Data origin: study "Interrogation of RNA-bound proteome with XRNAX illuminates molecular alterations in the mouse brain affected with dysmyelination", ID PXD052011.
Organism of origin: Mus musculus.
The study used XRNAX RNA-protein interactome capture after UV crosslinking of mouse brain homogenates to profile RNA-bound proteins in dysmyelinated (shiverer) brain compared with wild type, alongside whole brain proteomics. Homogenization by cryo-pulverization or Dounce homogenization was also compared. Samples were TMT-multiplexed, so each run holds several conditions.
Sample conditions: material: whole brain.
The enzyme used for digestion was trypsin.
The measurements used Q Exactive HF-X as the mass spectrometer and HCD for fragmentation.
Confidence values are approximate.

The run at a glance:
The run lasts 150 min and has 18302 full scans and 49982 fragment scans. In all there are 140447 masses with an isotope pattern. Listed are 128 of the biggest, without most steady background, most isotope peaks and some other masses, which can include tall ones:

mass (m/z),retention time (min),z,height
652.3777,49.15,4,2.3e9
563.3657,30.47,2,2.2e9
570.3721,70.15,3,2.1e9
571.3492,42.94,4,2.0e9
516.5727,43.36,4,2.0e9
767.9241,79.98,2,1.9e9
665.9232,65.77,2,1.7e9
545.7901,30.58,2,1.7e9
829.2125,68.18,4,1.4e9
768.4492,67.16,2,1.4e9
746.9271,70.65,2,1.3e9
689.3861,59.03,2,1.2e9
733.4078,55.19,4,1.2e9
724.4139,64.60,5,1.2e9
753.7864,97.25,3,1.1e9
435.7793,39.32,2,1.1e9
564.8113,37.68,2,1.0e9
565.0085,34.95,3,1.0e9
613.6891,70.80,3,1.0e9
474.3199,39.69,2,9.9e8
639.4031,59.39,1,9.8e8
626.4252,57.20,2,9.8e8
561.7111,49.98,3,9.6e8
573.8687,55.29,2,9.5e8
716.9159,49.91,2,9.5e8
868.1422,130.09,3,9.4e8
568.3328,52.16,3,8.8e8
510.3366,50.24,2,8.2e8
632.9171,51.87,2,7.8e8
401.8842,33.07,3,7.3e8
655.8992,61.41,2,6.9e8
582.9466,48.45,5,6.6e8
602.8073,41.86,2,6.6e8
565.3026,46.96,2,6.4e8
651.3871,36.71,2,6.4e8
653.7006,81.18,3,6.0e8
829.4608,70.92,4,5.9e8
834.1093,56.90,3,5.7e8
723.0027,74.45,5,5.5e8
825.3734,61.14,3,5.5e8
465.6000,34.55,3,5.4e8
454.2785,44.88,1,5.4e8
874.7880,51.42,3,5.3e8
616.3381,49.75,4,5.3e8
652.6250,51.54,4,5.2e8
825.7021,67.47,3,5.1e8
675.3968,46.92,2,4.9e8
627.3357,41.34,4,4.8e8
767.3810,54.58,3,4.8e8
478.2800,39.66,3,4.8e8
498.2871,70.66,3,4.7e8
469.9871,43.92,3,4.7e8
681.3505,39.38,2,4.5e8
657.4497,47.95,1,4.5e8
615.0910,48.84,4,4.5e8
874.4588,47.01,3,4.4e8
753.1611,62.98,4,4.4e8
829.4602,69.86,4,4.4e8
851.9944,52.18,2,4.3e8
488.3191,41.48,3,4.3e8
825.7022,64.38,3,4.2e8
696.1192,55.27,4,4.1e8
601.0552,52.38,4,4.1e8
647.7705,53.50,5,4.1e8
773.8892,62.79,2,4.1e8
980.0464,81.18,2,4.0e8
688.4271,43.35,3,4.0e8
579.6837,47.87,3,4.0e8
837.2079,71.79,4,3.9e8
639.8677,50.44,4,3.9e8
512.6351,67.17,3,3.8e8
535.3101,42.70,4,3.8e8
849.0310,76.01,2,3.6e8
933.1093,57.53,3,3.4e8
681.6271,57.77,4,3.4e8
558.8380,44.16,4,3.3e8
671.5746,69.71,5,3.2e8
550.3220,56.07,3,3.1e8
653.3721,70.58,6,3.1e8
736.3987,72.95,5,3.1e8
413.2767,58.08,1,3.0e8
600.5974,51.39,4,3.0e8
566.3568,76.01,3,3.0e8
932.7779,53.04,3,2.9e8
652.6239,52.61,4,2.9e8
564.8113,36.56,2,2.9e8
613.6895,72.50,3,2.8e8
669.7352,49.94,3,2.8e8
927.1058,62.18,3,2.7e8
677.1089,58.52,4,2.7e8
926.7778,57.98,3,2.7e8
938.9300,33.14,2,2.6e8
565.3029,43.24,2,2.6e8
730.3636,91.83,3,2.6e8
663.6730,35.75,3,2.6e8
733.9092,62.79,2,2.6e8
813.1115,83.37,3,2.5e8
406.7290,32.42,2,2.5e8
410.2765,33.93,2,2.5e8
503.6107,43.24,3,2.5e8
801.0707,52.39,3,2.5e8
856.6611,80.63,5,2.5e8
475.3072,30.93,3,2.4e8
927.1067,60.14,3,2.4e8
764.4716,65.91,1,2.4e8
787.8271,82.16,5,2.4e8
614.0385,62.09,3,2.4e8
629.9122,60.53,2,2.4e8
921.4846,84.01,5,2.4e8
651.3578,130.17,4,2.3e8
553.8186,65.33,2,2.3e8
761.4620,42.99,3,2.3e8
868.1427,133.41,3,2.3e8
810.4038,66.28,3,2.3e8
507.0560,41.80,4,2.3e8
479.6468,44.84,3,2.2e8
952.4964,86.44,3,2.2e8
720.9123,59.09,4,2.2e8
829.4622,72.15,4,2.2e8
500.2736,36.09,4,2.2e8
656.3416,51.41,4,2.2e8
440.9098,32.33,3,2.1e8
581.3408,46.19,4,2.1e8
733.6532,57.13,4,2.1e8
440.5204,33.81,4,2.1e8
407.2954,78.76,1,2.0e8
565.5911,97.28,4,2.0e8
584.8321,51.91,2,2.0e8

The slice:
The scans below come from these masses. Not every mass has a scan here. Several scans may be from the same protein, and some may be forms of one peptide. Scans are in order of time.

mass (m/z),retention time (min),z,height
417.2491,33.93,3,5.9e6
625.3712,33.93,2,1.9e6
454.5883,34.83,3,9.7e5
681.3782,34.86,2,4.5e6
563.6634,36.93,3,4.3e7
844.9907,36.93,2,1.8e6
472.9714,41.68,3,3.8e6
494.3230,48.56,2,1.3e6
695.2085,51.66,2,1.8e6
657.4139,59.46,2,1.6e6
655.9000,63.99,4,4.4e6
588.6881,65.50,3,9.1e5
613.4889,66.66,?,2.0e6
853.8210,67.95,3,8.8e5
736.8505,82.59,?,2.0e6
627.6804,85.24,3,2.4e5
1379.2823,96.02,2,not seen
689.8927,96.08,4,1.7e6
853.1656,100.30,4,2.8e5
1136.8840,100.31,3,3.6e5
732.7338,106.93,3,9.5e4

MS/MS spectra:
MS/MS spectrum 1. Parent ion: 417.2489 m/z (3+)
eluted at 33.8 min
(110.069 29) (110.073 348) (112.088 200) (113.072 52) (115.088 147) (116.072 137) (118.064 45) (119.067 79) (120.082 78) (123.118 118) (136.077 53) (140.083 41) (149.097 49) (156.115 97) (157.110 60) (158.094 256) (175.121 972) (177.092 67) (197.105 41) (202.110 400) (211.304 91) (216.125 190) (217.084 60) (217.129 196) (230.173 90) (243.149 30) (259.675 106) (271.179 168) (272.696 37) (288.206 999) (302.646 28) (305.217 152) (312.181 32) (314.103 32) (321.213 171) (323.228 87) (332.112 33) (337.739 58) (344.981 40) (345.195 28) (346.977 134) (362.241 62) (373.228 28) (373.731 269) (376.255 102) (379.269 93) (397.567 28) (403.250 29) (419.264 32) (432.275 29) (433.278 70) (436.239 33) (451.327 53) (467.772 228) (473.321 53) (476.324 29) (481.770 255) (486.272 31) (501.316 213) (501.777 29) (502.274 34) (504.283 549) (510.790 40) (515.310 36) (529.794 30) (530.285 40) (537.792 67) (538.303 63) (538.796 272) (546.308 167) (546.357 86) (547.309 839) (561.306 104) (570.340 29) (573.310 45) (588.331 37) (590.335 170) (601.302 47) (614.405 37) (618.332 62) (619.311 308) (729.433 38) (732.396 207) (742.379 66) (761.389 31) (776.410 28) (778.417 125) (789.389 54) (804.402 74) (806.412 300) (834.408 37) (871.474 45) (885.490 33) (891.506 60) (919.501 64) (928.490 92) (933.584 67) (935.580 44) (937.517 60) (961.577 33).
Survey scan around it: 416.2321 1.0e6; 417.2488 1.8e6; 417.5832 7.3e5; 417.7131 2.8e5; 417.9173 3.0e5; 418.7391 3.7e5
Rank 1: (tmtpro)-GRLDSELR - secure, 99%
Peak identities: immonium R-17 = 112.088, y1-18 = 157.110, y1-17 = 158.094, y1 = 175.121, b2^2 = 259.675, y2-17 = 271.179, y2 = 288.206, tag ion = 305.217, int DSE-18 = 314.103, int DSE = 332.112, b1 = 362.241, b4^2 = 373.731, y7-17^2 = 436.239, b6^2 = 481.770, y4-18 = 486.272, b2-17 = 501.316, y4 = 504.283, b7-17^2 = 529.794, y5-18 = 601.302, b3-17 = 614.405, y5 = 619.311, b4-17 = 729.433, y6 = 732.396, y7-17 = 871.474

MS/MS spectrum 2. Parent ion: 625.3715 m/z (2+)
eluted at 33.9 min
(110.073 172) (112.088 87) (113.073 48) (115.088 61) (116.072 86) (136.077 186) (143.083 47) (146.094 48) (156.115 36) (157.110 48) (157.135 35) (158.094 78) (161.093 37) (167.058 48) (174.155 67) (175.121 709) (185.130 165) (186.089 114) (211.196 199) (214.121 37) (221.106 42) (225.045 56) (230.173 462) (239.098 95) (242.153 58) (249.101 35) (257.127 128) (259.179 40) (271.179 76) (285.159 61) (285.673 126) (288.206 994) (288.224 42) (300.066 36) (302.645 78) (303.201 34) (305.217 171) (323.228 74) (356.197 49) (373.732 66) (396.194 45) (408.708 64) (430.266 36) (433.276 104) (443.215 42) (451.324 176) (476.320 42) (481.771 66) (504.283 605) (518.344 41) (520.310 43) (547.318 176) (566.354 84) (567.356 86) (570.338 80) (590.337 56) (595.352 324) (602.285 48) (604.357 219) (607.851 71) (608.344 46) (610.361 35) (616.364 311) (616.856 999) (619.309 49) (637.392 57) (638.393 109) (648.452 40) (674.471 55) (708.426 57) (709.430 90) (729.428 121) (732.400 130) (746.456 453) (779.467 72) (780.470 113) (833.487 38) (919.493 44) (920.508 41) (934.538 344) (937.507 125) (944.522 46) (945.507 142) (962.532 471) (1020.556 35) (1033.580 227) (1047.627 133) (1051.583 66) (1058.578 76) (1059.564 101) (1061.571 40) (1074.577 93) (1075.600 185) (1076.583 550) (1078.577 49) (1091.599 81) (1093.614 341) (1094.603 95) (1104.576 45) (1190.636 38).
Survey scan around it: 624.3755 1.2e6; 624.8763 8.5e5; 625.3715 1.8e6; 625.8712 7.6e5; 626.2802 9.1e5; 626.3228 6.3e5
Same neutral mass as scan 1, in a different charge state and at about the same time. The peaks in common include scan 1's b4^2, b6^2, y1, y2, y4, y5 and y6.
Rank 1: (tmtpro)-GRLDSELR - secure, 98%
Peak identities: immonium R-17 = 112.088, y1-18 = 157.110, y1-17 = 158.094, y1 = 175.121, y2-17 = 271.179, y2 = 288.206, tag ion = 305.217, b4^2 = 373.732, b6^2 = 481.771, y4 = 504.283, b2 = 518.344, y5-17 = 602.285, prec-18^2 = 616.364, prec-17^2 = 616.856, y5 = 619.309, b4-17 = 729.428, y6 = 732.400, b4 = 746.456, b5 = 833.487, a6 = 934.538, b6-18 = 944.522, b6-17 = 945.507, b6 = 962.532

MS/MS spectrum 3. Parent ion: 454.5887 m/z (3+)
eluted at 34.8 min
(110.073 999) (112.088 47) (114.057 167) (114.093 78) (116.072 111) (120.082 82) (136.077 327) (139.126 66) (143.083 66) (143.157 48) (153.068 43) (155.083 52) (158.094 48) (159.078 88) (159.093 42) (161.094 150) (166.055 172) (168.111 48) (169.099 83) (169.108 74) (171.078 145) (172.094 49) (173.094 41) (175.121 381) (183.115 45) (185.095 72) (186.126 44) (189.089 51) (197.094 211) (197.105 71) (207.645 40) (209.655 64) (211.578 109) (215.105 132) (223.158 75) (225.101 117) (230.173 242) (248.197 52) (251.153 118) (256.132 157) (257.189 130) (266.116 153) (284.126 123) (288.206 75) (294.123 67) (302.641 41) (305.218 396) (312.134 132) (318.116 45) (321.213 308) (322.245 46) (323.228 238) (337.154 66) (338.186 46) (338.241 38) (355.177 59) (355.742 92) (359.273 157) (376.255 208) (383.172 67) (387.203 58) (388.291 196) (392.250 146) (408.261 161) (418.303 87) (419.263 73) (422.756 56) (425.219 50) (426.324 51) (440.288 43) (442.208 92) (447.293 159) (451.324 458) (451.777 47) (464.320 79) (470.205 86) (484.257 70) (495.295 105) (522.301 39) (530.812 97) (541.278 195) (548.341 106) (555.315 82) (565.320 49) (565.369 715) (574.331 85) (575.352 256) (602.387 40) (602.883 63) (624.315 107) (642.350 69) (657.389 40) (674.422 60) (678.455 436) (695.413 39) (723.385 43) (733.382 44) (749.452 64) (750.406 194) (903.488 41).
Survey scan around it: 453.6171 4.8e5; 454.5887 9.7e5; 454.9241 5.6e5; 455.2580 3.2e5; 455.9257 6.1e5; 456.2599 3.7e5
Rank 1: (ac)-ATSASSHLNK(tmtpro) - secure, 99%
Peak identities: immonium H = 110.073, b1 = 114.057, b2-18 = 197.094, b2 = 215.105, b3-18 = 284.126, int SSH-18 = 294.123, tag ion = 305.218, int SSH = 312.134, int SHL = 338.186, int ASSH = 383.172, y4^2 = 408.261, int SSHL = 425.219, y1 = 451.324, y5^2 = 451.777, y6^2 = 495.295, y7-17^2 = 522.301, y7^2 = 530.812, y2-17 = 548.341, y8-18^2 = 565.320, y2 = 565.369, y8^2 = 574.331, y3 = 678.455

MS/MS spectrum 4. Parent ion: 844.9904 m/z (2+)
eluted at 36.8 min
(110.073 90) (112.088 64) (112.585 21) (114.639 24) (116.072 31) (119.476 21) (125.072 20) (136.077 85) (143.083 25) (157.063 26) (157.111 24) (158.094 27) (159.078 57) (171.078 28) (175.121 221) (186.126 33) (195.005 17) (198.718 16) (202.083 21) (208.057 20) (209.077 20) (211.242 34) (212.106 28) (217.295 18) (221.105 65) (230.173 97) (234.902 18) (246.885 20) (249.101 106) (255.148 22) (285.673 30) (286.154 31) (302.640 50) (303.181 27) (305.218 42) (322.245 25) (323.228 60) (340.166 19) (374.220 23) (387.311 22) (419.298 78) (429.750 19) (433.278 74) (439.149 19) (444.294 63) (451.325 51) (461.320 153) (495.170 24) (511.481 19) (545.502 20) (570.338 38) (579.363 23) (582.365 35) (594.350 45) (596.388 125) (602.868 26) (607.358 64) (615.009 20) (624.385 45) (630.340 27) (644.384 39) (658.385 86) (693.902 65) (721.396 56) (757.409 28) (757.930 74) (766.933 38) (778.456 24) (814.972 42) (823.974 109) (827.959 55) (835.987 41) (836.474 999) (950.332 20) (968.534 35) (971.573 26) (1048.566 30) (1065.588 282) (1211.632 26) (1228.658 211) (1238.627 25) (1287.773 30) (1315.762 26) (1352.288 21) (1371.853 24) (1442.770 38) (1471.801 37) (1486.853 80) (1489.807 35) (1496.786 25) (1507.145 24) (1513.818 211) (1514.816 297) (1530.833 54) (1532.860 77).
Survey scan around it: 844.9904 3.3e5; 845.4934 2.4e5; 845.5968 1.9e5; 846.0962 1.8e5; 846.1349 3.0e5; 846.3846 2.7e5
Rank 1: (tmtpro)-RYPGPLAQQAQR - secure, 99%
Peak identities: immonium R-17 = 112.088, immonium Y = 136.077, y1-18 = 157.111, y1-17 = 158.094, y1 = 175.121, y2-17 = 286.154, y2 = 303.181, tag ion = 305.218, y3 = 374.220, b1 = 461.320, b8^2 = 594.350, a2 = 596.388, b2-17 = 607.358, b2 = 624.385, y5 = 630.340, b9^2 = 658.385, b10^2 = 693.902, b11^2 = 757.930, b4 = 778.456, prec-18^2 = 835.987, prec-17^2 = 836.474, y9 = 968.534, b6-17 = 971.573, y10-17 = 1048.566, y10 = 1065.588, y11-17 = 1211.632, y11 = 1228.658, b9 = 1315.762

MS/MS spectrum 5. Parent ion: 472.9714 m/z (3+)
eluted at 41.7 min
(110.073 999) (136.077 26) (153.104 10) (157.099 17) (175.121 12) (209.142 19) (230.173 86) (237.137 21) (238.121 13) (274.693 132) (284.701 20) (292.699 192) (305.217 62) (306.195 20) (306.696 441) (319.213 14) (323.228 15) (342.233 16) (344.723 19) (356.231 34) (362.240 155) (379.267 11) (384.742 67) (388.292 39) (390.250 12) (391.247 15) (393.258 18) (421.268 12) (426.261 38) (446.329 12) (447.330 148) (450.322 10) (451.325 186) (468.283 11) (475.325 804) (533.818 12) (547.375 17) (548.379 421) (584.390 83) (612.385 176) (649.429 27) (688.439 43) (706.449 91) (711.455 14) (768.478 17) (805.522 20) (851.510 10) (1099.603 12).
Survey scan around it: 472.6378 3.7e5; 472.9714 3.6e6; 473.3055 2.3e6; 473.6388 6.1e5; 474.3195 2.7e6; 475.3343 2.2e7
Rank 1: (tmtpro)-GLHVGTPK(tmtpro) - secure, 99%
Peak identities: immonium H = 110.073, int VG = 157.099, int HV-28 = 209.142, int HV = 237.137, y2^2 = 274.693, tag ion = 305.217, b3^2 = 306.696, y4-18^2 = 344.723, b4^2 = 356.231, b1 = 362.240, b5^2 = 384.742, b6-18^2 = 426.261, a2 = 447.330, y1 = 451.325, b2 = 475.325, y2 = 548.379, a3 = 584.390, b3 = 612.385, y3 = 649.429, y4-18 = 688.439, y4 = 706.449, b4 = 711.455, b5 = 768.478, y5 = 805.522, b6-18 = 851.510

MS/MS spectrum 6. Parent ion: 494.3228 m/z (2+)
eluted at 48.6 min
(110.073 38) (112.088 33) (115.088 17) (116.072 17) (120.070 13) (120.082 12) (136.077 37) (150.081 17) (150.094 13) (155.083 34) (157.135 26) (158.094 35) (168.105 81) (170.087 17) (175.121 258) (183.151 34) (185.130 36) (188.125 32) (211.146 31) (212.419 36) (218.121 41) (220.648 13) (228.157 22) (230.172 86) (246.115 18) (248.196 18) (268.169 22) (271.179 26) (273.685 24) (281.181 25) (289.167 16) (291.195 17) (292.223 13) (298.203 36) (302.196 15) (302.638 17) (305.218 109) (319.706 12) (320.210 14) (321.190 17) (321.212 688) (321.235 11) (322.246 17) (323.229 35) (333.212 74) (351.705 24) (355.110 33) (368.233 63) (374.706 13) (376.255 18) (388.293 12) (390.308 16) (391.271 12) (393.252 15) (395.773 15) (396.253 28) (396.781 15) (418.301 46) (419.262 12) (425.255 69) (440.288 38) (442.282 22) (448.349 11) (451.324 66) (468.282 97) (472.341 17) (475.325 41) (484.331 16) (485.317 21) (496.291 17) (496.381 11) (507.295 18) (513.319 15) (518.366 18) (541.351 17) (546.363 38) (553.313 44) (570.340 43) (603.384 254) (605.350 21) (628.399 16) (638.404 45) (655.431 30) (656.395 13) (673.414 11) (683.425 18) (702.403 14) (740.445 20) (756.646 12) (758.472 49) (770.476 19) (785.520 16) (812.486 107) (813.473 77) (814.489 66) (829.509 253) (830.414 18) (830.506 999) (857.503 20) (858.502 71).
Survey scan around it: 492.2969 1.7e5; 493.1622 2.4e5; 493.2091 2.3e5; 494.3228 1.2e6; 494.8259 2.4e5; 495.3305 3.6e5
Rank 1: (tmtpro)-LGAGPLR - probable, 90%
Peak identities: immonium R-17 = 112.088, y1-17 = 158.094, y1 = 175.121, y2-17 = 271.179, tag ion = 305.218, y3-17 = 368.233, a1 = 390.308, b1 = 418.301, y4-17 = 425.255, y4 = 442.282, b2 = 475.325, prec-18^2 = 485.317, y5-17 = 496.291, y5 = 513.319, a3 = 518.366, b3 = 546.363, y6-17 = 553.313, y6 = 570.340, b4 = 603.384

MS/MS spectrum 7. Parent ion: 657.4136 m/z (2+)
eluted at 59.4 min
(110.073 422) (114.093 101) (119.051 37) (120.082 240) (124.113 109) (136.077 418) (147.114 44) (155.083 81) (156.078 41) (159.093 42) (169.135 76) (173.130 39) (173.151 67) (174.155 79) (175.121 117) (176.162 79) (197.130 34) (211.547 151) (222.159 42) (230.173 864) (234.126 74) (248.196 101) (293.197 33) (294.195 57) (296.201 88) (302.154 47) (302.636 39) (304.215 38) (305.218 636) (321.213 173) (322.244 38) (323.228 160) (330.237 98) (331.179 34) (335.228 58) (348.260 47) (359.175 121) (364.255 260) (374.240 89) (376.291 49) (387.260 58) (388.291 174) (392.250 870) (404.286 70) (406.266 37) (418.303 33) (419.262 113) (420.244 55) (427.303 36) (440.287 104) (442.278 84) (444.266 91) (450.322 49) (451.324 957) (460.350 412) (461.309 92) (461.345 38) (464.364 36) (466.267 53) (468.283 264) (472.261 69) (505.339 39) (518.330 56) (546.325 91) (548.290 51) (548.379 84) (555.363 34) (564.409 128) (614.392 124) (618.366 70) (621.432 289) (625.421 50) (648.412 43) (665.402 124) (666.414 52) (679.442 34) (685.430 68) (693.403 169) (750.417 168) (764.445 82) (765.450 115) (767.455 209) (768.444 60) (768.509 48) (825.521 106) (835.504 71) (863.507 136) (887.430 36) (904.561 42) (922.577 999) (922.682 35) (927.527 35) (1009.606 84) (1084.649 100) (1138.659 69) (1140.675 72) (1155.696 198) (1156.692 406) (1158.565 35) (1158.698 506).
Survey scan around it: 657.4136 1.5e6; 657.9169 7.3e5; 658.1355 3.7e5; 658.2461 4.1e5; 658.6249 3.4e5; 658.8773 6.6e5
Rank 1: (tmtpro)-SPGFGIK(tmtpro) - secure, 98%
Peak identities: immonium F = 120.082, int PGF = 302.154, tag ion = 305.218, int PGFG = 359.175, a1 = 364.255, b1 = 392.250, y1 = 451.324, a2 = 461.309, int PGFGI = 472.261, a3 = 518.330, b3 = 546.325, y2 = 564.409, y3 = 621.432, prec-18^2 = 648.412, b5 = 750.417, y5 = 825.521, a6 = 835.504, b6 = 863.507, y6 = 922.577

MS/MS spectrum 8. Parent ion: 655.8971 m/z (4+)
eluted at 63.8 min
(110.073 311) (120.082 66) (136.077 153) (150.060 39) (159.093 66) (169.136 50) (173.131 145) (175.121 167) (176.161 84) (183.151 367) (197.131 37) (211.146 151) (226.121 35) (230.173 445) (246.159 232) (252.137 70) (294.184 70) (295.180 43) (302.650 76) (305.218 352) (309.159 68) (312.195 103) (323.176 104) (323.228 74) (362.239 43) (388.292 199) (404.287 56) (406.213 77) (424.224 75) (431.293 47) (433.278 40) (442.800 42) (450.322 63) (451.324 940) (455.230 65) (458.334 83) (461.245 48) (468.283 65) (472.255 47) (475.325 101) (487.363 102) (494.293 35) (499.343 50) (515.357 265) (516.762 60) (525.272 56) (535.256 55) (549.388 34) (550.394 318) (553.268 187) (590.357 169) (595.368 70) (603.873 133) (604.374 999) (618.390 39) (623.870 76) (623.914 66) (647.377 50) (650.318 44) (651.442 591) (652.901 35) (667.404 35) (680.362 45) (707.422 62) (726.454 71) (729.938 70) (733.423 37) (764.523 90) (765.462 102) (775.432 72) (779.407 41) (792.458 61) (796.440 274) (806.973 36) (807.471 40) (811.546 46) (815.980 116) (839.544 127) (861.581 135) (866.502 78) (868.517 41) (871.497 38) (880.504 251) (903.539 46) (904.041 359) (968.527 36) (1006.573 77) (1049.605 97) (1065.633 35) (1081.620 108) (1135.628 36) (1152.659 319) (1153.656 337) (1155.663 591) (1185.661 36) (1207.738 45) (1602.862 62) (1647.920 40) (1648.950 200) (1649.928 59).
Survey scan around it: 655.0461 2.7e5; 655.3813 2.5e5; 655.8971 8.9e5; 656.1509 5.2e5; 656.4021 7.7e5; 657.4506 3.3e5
Rank 1: (tmtpro)-GLN(deam)GQK(tmtpro)PPGATEPITVK(tmtpro) - secure, 99%
Peak identities: int PGA = 226.121, int PPG = 252.137, int PIT-18 = 294.184, tag ion = 305.218, int PIT = 312.195, int PPGA = 323.176, b1 = 362.239, int PPGAT = 424.224, y5^2 = 431.293, y1 = 451.324, b2 = 475.325, y2 = 550.394, int PPGATE = 553.268, b3 = 590.357, b6-18^2 = 595.368, b6^2 = 604.374, b4 = 647.377, y3 = 651.442, b7^2 = 652.901, y11^2 = 707.422, b9^2 = 729.938, int N(deam)GQK(tmtpro) = 733.423, y4 = 764.523, b10^2 = 765.462, b5 = 775.432, b11-18^2 = 806.973, b11-17^2 = 807.471, b11^2 = 815.980, y5 = 861.581, b12-18^2 = 871.497, b12^2 = 880.504, b6 = 1207.738

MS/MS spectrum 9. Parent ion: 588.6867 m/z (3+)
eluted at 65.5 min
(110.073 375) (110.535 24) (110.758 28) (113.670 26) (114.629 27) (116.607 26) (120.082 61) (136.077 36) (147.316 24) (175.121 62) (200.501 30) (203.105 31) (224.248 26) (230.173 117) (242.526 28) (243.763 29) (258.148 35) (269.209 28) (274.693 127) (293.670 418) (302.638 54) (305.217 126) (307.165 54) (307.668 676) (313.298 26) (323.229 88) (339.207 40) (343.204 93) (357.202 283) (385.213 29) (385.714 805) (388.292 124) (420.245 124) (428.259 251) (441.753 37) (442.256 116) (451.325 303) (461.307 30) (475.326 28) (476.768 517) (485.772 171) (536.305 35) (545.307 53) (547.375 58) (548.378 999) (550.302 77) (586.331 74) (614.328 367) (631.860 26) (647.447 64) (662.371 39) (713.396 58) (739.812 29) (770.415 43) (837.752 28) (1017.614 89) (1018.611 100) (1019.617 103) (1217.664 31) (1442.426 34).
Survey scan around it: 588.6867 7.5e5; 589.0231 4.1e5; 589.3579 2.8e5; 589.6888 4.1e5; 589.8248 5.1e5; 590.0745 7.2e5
Rank 1: (tmtpro)-N(deam)GHVGISFVPK(tmtpro) - secure, 99%
Peak identities: immonium H = 110.073, immonium F = 120.082, int GIS = 258.148, y2^2 = 274.693, tag ion = 305.217, b3^2 = 307.668, b4^2 = 357.202, b5^2 = 385.714, b1 = 420.245, b6^2 = 442.256, y1 = 451.325, b7-18^2 = 476.768, b7^2 = 485.772, y2 = 548.378, b8-18^2 = 550.302, a3 = 586.331, b3 = 614.328, y3 = 647.447, b4 = 713.396, b5 = 770.415

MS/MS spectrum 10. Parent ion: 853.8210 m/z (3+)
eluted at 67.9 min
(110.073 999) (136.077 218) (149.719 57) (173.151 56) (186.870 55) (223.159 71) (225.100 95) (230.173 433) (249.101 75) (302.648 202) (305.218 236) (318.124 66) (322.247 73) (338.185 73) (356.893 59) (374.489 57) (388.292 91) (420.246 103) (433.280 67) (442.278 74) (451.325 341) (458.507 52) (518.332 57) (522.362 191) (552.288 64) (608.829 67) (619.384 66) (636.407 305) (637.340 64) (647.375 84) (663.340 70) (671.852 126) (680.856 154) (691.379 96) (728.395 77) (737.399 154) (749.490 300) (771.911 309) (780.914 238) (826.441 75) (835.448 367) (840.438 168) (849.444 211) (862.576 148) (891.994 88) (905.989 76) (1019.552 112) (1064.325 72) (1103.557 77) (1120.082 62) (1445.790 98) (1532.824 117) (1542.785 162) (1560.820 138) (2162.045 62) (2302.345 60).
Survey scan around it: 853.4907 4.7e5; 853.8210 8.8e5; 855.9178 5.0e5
Rank 1: (tmtpro)-DRDHFQLGSLSHLLNAK(tmtpro) - secure, 99%
Peak identities: immonium H = 110.073, int SH = 225.100, tag ion = 305.218, int LSH = 338.185, b1 = 420.246, y1 = 451.325, y2 = 522.362, b6^2 = 552.288, b7^2 = 608.829, y3-17 = 619.384, y3 = 636.407, b8^2 = 637.340, b9-18^2 = 671.852, b9^2 = 680.856, b3 = 691.379, b10-18^2 = 728.395, b10^2 = 737.399, y4 = 749.490, b11-18^2 = 771.911, b11^2 = 780.914, b12-18^2 = 840.438, b12^2 = 849.444, y5 = 862.576, b13^2 = 905.989, b15^2 = 1019.552, b6 = 1103.557, a11 = 1532.824, b11 = 1560.820

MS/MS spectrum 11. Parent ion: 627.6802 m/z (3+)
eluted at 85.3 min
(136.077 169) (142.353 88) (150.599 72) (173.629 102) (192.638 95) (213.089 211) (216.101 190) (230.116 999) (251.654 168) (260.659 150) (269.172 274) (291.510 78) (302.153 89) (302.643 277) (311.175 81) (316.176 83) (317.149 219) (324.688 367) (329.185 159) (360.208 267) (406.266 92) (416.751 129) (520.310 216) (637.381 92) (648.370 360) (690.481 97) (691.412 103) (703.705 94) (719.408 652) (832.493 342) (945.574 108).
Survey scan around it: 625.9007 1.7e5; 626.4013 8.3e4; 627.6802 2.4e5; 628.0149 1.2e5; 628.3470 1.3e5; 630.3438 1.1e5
Rank 1: (tmtpro)-TNQAILSQLYQSPN - secure, 99%
Peak identities: immonium Y = 136.077, y2-17 = 213.089, int SQ = 216.101, y2 = 230.116, int LSQ-18 = 311.175, y3 = 317.149, int LSQ = 329.185, b1 = 406.266, b2 = 520.310, b3 = 648.370, a4 = 691.412, b4 = 719.408, b5 = 832.493, b6 = 945.574

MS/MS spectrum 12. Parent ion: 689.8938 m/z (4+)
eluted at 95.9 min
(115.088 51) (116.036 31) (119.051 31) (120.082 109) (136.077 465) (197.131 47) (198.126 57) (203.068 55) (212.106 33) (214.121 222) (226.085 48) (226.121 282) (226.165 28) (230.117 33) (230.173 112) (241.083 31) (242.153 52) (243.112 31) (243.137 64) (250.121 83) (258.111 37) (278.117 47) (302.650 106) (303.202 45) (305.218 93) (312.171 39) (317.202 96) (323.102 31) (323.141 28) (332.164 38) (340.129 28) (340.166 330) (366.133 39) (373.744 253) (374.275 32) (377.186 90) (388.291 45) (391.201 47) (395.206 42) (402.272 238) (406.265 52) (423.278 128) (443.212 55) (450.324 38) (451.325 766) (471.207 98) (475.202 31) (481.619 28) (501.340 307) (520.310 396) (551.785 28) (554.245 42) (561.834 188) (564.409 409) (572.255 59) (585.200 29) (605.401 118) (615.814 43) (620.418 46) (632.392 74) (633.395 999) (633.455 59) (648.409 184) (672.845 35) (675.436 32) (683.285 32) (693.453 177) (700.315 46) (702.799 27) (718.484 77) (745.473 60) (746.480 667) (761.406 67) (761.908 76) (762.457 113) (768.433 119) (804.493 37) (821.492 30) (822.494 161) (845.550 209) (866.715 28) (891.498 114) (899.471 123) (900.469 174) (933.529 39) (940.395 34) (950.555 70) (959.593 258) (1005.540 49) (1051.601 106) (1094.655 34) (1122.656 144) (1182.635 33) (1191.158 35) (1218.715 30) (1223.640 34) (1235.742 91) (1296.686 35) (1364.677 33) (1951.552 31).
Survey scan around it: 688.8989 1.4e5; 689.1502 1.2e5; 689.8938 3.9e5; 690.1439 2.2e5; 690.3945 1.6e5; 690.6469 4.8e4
Rank 1: (tmtpro)-TNLIVNYLPQNMTQEELK(tmtpro) - secure, 99%
Peak identities: immonium Y = 136.077, int PQ-28 = 198.126, int TQ-18 = 212.106, int VN = 214.121, int PQ = 226.121, y1^2 = 226.165, int TQ = 230.117, int QN = 243.112, int EL = 243.137, int NY-28 = 250.121, int QE = 258.111, int NY = 278.117, tag ion = 305.218, int PQN = 340.166, int VNY = 377.186, int NYL = 391.201, b1 = 406.265, y1 = 451.325, int PQNM = 471.207, int QNMT = 475.202, b2 = 520.310, y2 = 564.409, int PQNMT = 572.255, a3 = 605.401, b3 = 633.395, y3-18 = 675.436, y3 = 693.453, int PQNMTQ = 700.315, a4 = 718.484, b4 = 746.480, y10^2 = 761.406, y10^2+i = 761.908, y4-18 = 804.493, y4 = 822.494, b5 = 845.550, y12^2 = 899.471, y5-17 = 933.529, y5 = 950.555, b6 = 959.593, y6 = 1051.601, a7 = 1094.655, b7 = 1122.656, y7 = 1182.635, b8-17 = 1218.715, b8 = 1235.742, y8 = 1296.686

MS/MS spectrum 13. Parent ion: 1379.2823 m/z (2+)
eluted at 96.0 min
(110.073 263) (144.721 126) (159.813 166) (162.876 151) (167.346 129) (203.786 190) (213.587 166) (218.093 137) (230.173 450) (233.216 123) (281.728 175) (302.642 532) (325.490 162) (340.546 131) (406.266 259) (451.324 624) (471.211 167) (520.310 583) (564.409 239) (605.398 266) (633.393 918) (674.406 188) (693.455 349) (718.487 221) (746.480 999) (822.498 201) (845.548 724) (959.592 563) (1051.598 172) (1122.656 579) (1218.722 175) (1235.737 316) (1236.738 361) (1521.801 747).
Rank 1: (tmtpro)-TNLIVNYLPQNMTQEELK(tmtpro) with an M+1 precursor - secure, 99%
Peak identities: b1 = 406.266, y1 = 451.324, b2 = 520.310, y2 = 564.409, a3 = 605.398, b3 = 633.393, y3 = 693.455, a4 = 718.487, b4 = 746.480, y4 = 822.498, b5 = 845.548, b6 = 959.592, y6 = 1051.598, b7 = 1122.656, b8-17 = 1218.722, b8 = 1235.737, b8+i = 1236.738, y10 = 1521.801

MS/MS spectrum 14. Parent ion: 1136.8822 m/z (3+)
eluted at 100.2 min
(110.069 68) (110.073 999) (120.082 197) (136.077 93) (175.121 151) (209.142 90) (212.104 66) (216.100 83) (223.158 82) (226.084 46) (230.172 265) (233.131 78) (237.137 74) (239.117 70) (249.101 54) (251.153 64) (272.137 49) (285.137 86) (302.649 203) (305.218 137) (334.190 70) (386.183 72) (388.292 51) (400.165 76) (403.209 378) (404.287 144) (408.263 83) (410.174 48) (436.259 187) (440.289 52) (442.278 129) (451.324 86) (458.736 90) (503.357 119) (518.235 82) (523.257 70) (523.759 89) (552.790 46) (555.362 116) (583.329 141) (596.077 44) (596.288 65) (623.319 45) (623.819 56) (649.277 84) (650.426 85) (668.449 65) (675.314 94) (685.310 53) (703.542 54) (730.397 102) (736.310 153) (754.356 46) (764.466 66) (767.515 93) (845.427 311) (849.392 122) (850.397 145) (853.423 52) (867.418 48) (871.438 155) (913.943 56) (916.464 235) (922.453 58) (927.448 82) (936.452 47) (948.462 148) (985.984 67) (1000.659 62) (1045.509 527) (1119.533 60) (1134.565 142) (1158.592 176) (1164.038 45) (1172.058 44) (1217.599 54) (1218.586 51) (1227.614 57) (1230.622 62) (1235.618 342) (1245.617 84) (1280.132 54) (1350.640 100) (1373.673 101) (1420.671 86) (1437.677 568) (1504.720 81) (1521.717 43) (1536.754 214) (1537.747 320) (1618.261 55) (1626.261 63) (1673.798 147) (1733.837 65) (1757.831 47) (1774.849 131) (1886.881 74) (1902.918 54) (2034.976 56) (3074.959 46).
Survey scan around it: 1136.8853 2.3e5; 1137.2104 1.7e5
Rank 1: (tmtpro)-MFFDAELSQMQTHVSDTSVVLSMDNNR with an M+2 precursor - probable, 95%
Peak identities: immonium H = 110.073, immonium F = 120.082, y1 = 175.121, int HV-28 = 209.142, int SQ = 216.100, int HV = 237.137, int TH = 239.117, y2-17 = 272.137, tag ion = 305.218, y3-17 = 386.183, y3 = 403.209, a1 = 408.263, int FFD = 410.174, b1 = 436.259, y4 = 518.235, b2 = 583.329, y5 = 649.277, b3 = 730.397, y6 = 736.310, b4 = 845.427, y7 = 849.392, y7+i = 850.397, b5 = 916.464, b13-17^2 = 927.448, y8 = 948.462, b6 = 1045.509, y10 = 1134.565, b7 = 1158.592, b18-17^2 = 1172.058, y11-18 = 1217.599, y11-17 = 1218.586, b8-18 = 1227.614, y11 = 1235.618, b8 = 1245.617, y12 = 1350.640, b9 = 1373.673, y13 = 1437.677, b10 = 1504.720, y14 = 1536.754, y14+i = 1537.747, y15 = 1673.798, b12 = 1733.837, y16-17 = 1757.831, y16 = 1774.849, y17 = 1902.918

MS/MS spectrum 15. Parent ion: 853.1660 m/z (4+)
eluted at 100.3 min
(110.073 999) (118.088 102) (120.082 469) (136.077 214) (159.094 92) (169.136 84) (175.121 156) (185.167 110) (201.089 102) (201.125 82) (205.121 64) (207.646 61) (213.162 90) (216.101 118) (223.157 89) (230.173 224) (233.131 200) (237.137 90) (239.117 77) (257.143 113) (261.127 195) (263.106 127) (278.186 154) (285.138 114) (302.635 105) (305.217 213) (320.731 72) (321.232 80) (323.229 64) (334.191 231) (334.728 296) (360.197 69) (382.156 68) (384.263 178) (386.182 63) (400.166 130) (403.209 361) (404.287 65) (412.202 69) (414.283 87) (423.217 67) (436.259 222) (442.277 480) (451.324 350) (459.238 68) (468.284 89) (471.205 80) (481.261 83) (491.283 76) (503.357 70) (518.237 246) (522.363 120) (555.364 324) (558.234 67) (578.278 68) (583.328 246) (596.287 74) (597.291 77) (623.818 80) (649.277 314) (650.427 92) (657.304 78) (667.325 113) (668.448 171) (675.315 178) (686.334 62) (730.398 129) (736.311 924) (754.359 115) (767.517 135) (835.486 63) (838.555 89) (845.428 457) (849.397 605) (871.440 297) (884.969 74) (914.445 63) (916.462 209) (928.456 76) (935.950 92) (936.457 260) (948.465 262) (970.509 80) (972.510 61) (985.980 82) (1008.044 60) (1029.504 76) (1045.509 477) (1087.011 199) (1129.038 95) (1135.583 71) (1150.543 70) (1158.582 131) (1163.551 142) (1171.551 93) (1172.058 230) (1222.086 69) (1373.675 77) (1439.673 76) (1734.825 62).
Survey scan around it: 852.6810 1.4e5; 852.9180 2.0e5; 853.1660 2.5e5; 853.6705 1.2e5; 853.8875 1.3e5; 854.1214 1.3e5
Rank 1: (tmtpro)-MFFDAELSQMQ(deam)THVSDTSVVLSMDNNR with an M+2 precursor - uncertain, 60%; else (tmtpro)-MFFDAELSQ(deam)MQTHVSDTSVVLSMDNNR with an M+2 precursor - outside chance, 20%; else (tmtpro)-MFFDAELSQMQTHVSDTSVVLSMDNNR with an M+3 precursor - outside chance, 10%
A deamidated peptide is hard to tell from a heavier isotope of the unmodified one.
Peak identities (top candidate): immonium H = 110.073, immonium F = 120.082, y1 = 175.121, int VL-28 = 185.167, int AE = 201.089, int LS = 201.125, int VL = 213.162, int SQ = 216.101, int HV = 237.137, int TH = 239.117, int FD = 263.106, tag ion = 305.217, y3-17 = 386.182, y3 = 403.209, b1 = 436.259, y4 = 518.237, b2 = 583.328, y5 = 649.277, b3 = 730.398, y6 = 736.311, b4 = 845.428, y7 = 849.397, b5 = 916.462, y8 = 948.465, b14^2 = 985.980, b15^2 = 1029.504, b6 = 1045.509, b16^2 = 1087.011, b7 = 1158.582, b18-18^2 = 1172.058, b19-17^2 = 1222.086, b9 = 1373.675, b12 = 1734.825

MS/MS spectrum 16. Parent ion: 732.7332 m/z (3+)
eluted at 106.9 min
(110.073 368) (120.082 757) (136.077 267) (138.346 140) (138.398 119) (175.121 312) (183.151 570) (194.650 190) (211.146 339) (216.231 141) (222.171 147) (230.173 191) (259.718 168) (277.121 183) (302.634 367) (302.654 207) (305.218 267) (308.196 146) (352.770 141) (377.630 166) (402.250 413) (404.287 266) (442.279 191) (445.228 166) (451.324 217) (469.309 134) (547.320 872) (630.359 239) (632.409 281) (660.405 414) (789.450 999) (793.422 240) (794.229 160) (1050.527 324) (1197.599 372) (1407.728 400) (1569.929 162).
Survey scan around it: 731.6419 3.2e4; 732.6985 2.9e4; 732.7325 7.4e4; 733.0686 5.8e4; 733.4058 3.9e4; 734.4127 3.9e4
Rank 1: (tmtpro)-QNLEPLFEQYIN(deam)NLR - secure, 98%
Peak identities: immonium F = 120.082, immonium Y = 136.077, y1 = 175.121, int PL-28 = 183.151, int PL = 211.146, int FE = 277.121, tag ion = 305.218, y3 = 402.250, b2 = 547.320, y5 = 630.359, a3 = 632.409, b3 = 660.405, b4 = 789.450, y6 = 793.422, y8 = 1050.527, y9 = 1197.599, y11 = 1407.728

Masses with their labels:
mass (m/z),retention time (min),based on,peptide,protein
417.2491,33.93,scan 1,(tmtpro)-GRLDSELR,"KRT5 of Homo sapiens (or a close relative), a contaminant"
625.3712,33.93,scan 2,(tmtpro)-GRLDSELR,"KRT5 of Homo sapiens (or a close relative), a contaminant"
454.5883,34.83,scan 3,(ac)-ATSASSHLNK(tmtpro),Glul
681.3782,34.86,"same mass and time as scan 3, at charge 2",(ac)-ATSASSHLNK(tmtpro),Glul
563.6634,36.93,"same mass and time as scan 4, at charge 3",(tmtpro)-RYPGPLAQQAQR,Elavl2
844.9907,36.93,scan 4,(tmtpro)-RYPGPLAQQAQR,Elavl2
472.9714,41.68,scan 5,(tmtpro)-GLHVGTPK(tmtpro),Ap3b2
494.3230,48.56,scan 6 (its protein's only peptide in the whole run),(tmtpro)-LGAGPLR,P2ry12 (rests on one peptide)
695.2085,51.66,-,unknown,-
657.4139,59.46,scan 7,(tmtpro)-SPGFGIK(tmtpro),Prpf40b
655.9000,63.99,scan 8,(tmtpro)-GLN(deam)GQK(tmtpro)PPGATEPITVK(tmtpro),Elavl2
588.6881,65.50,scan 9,(tmtpro)-N(deam)GHVGISFVPK(tmtpro),Flna
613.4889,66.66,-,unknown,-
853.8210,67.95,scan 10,(tmtpro)-DRDHFQLGSLSHLLNAK(tmtpro),Ap3b2
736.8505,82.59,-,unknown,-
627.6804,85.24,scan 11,(tmtpro)-TNQAILSQLYQSPN,Elavl2
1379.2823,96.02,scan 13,(tmtpro)-TNLIVNYLPQNMTQEELK(tmtpro) with an M+1 precursor,Elavl2
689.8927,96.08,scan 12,(tmtpro)-TNLIVNYLPQNMTQEELK(tmtpro),Elavl2
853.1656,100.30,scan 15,(tmtpro)-MFFDAELSQMQ(deam)THVSDTSVVLSMDNNR with an M+2 precursor (uncertain),"KRT5 of Homo sapiens (or a close relative), a contaminant"
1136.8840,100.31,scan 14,(tmtpro)-MFFDAELSQMQTHVSDTSVVLSMDNNR with an M+2 precursor,"KRT5 of Homo sapiens (or a close relative), a contaminant"
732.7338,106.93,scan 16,(tmtpro)-QNLEPLFEQYIN(deam)NLR,"KRT5 of Homo sapiens (or a close relative), a contaminant"

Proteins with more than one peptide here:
- Scans 1, 2, 14, 15 and 16: 3 peptides of Keratin, type II cytoskeletal 5 (KRT5, P13647, Homo sapiens), a common contaminant. These scans cover residues 213-227, 238-245 and 305-331 of its 590 residues. 1 of the peptides could also come from a close relative.
- Scans 4, 8, 11, 12 and 13: 4 peptides of ELAV-like protein 2 (Elavl2, Q60899). These scans cover residues 39-56, 185-201, 210-223 and 225-236 of its 360 residues.
- Scans 5 and 10: 2 peptides of AP-3 complex subunit beta-2 (Ap3b2, Q9JME5). These scans cover residues 618-634 and 905-912 of its 1082 residues.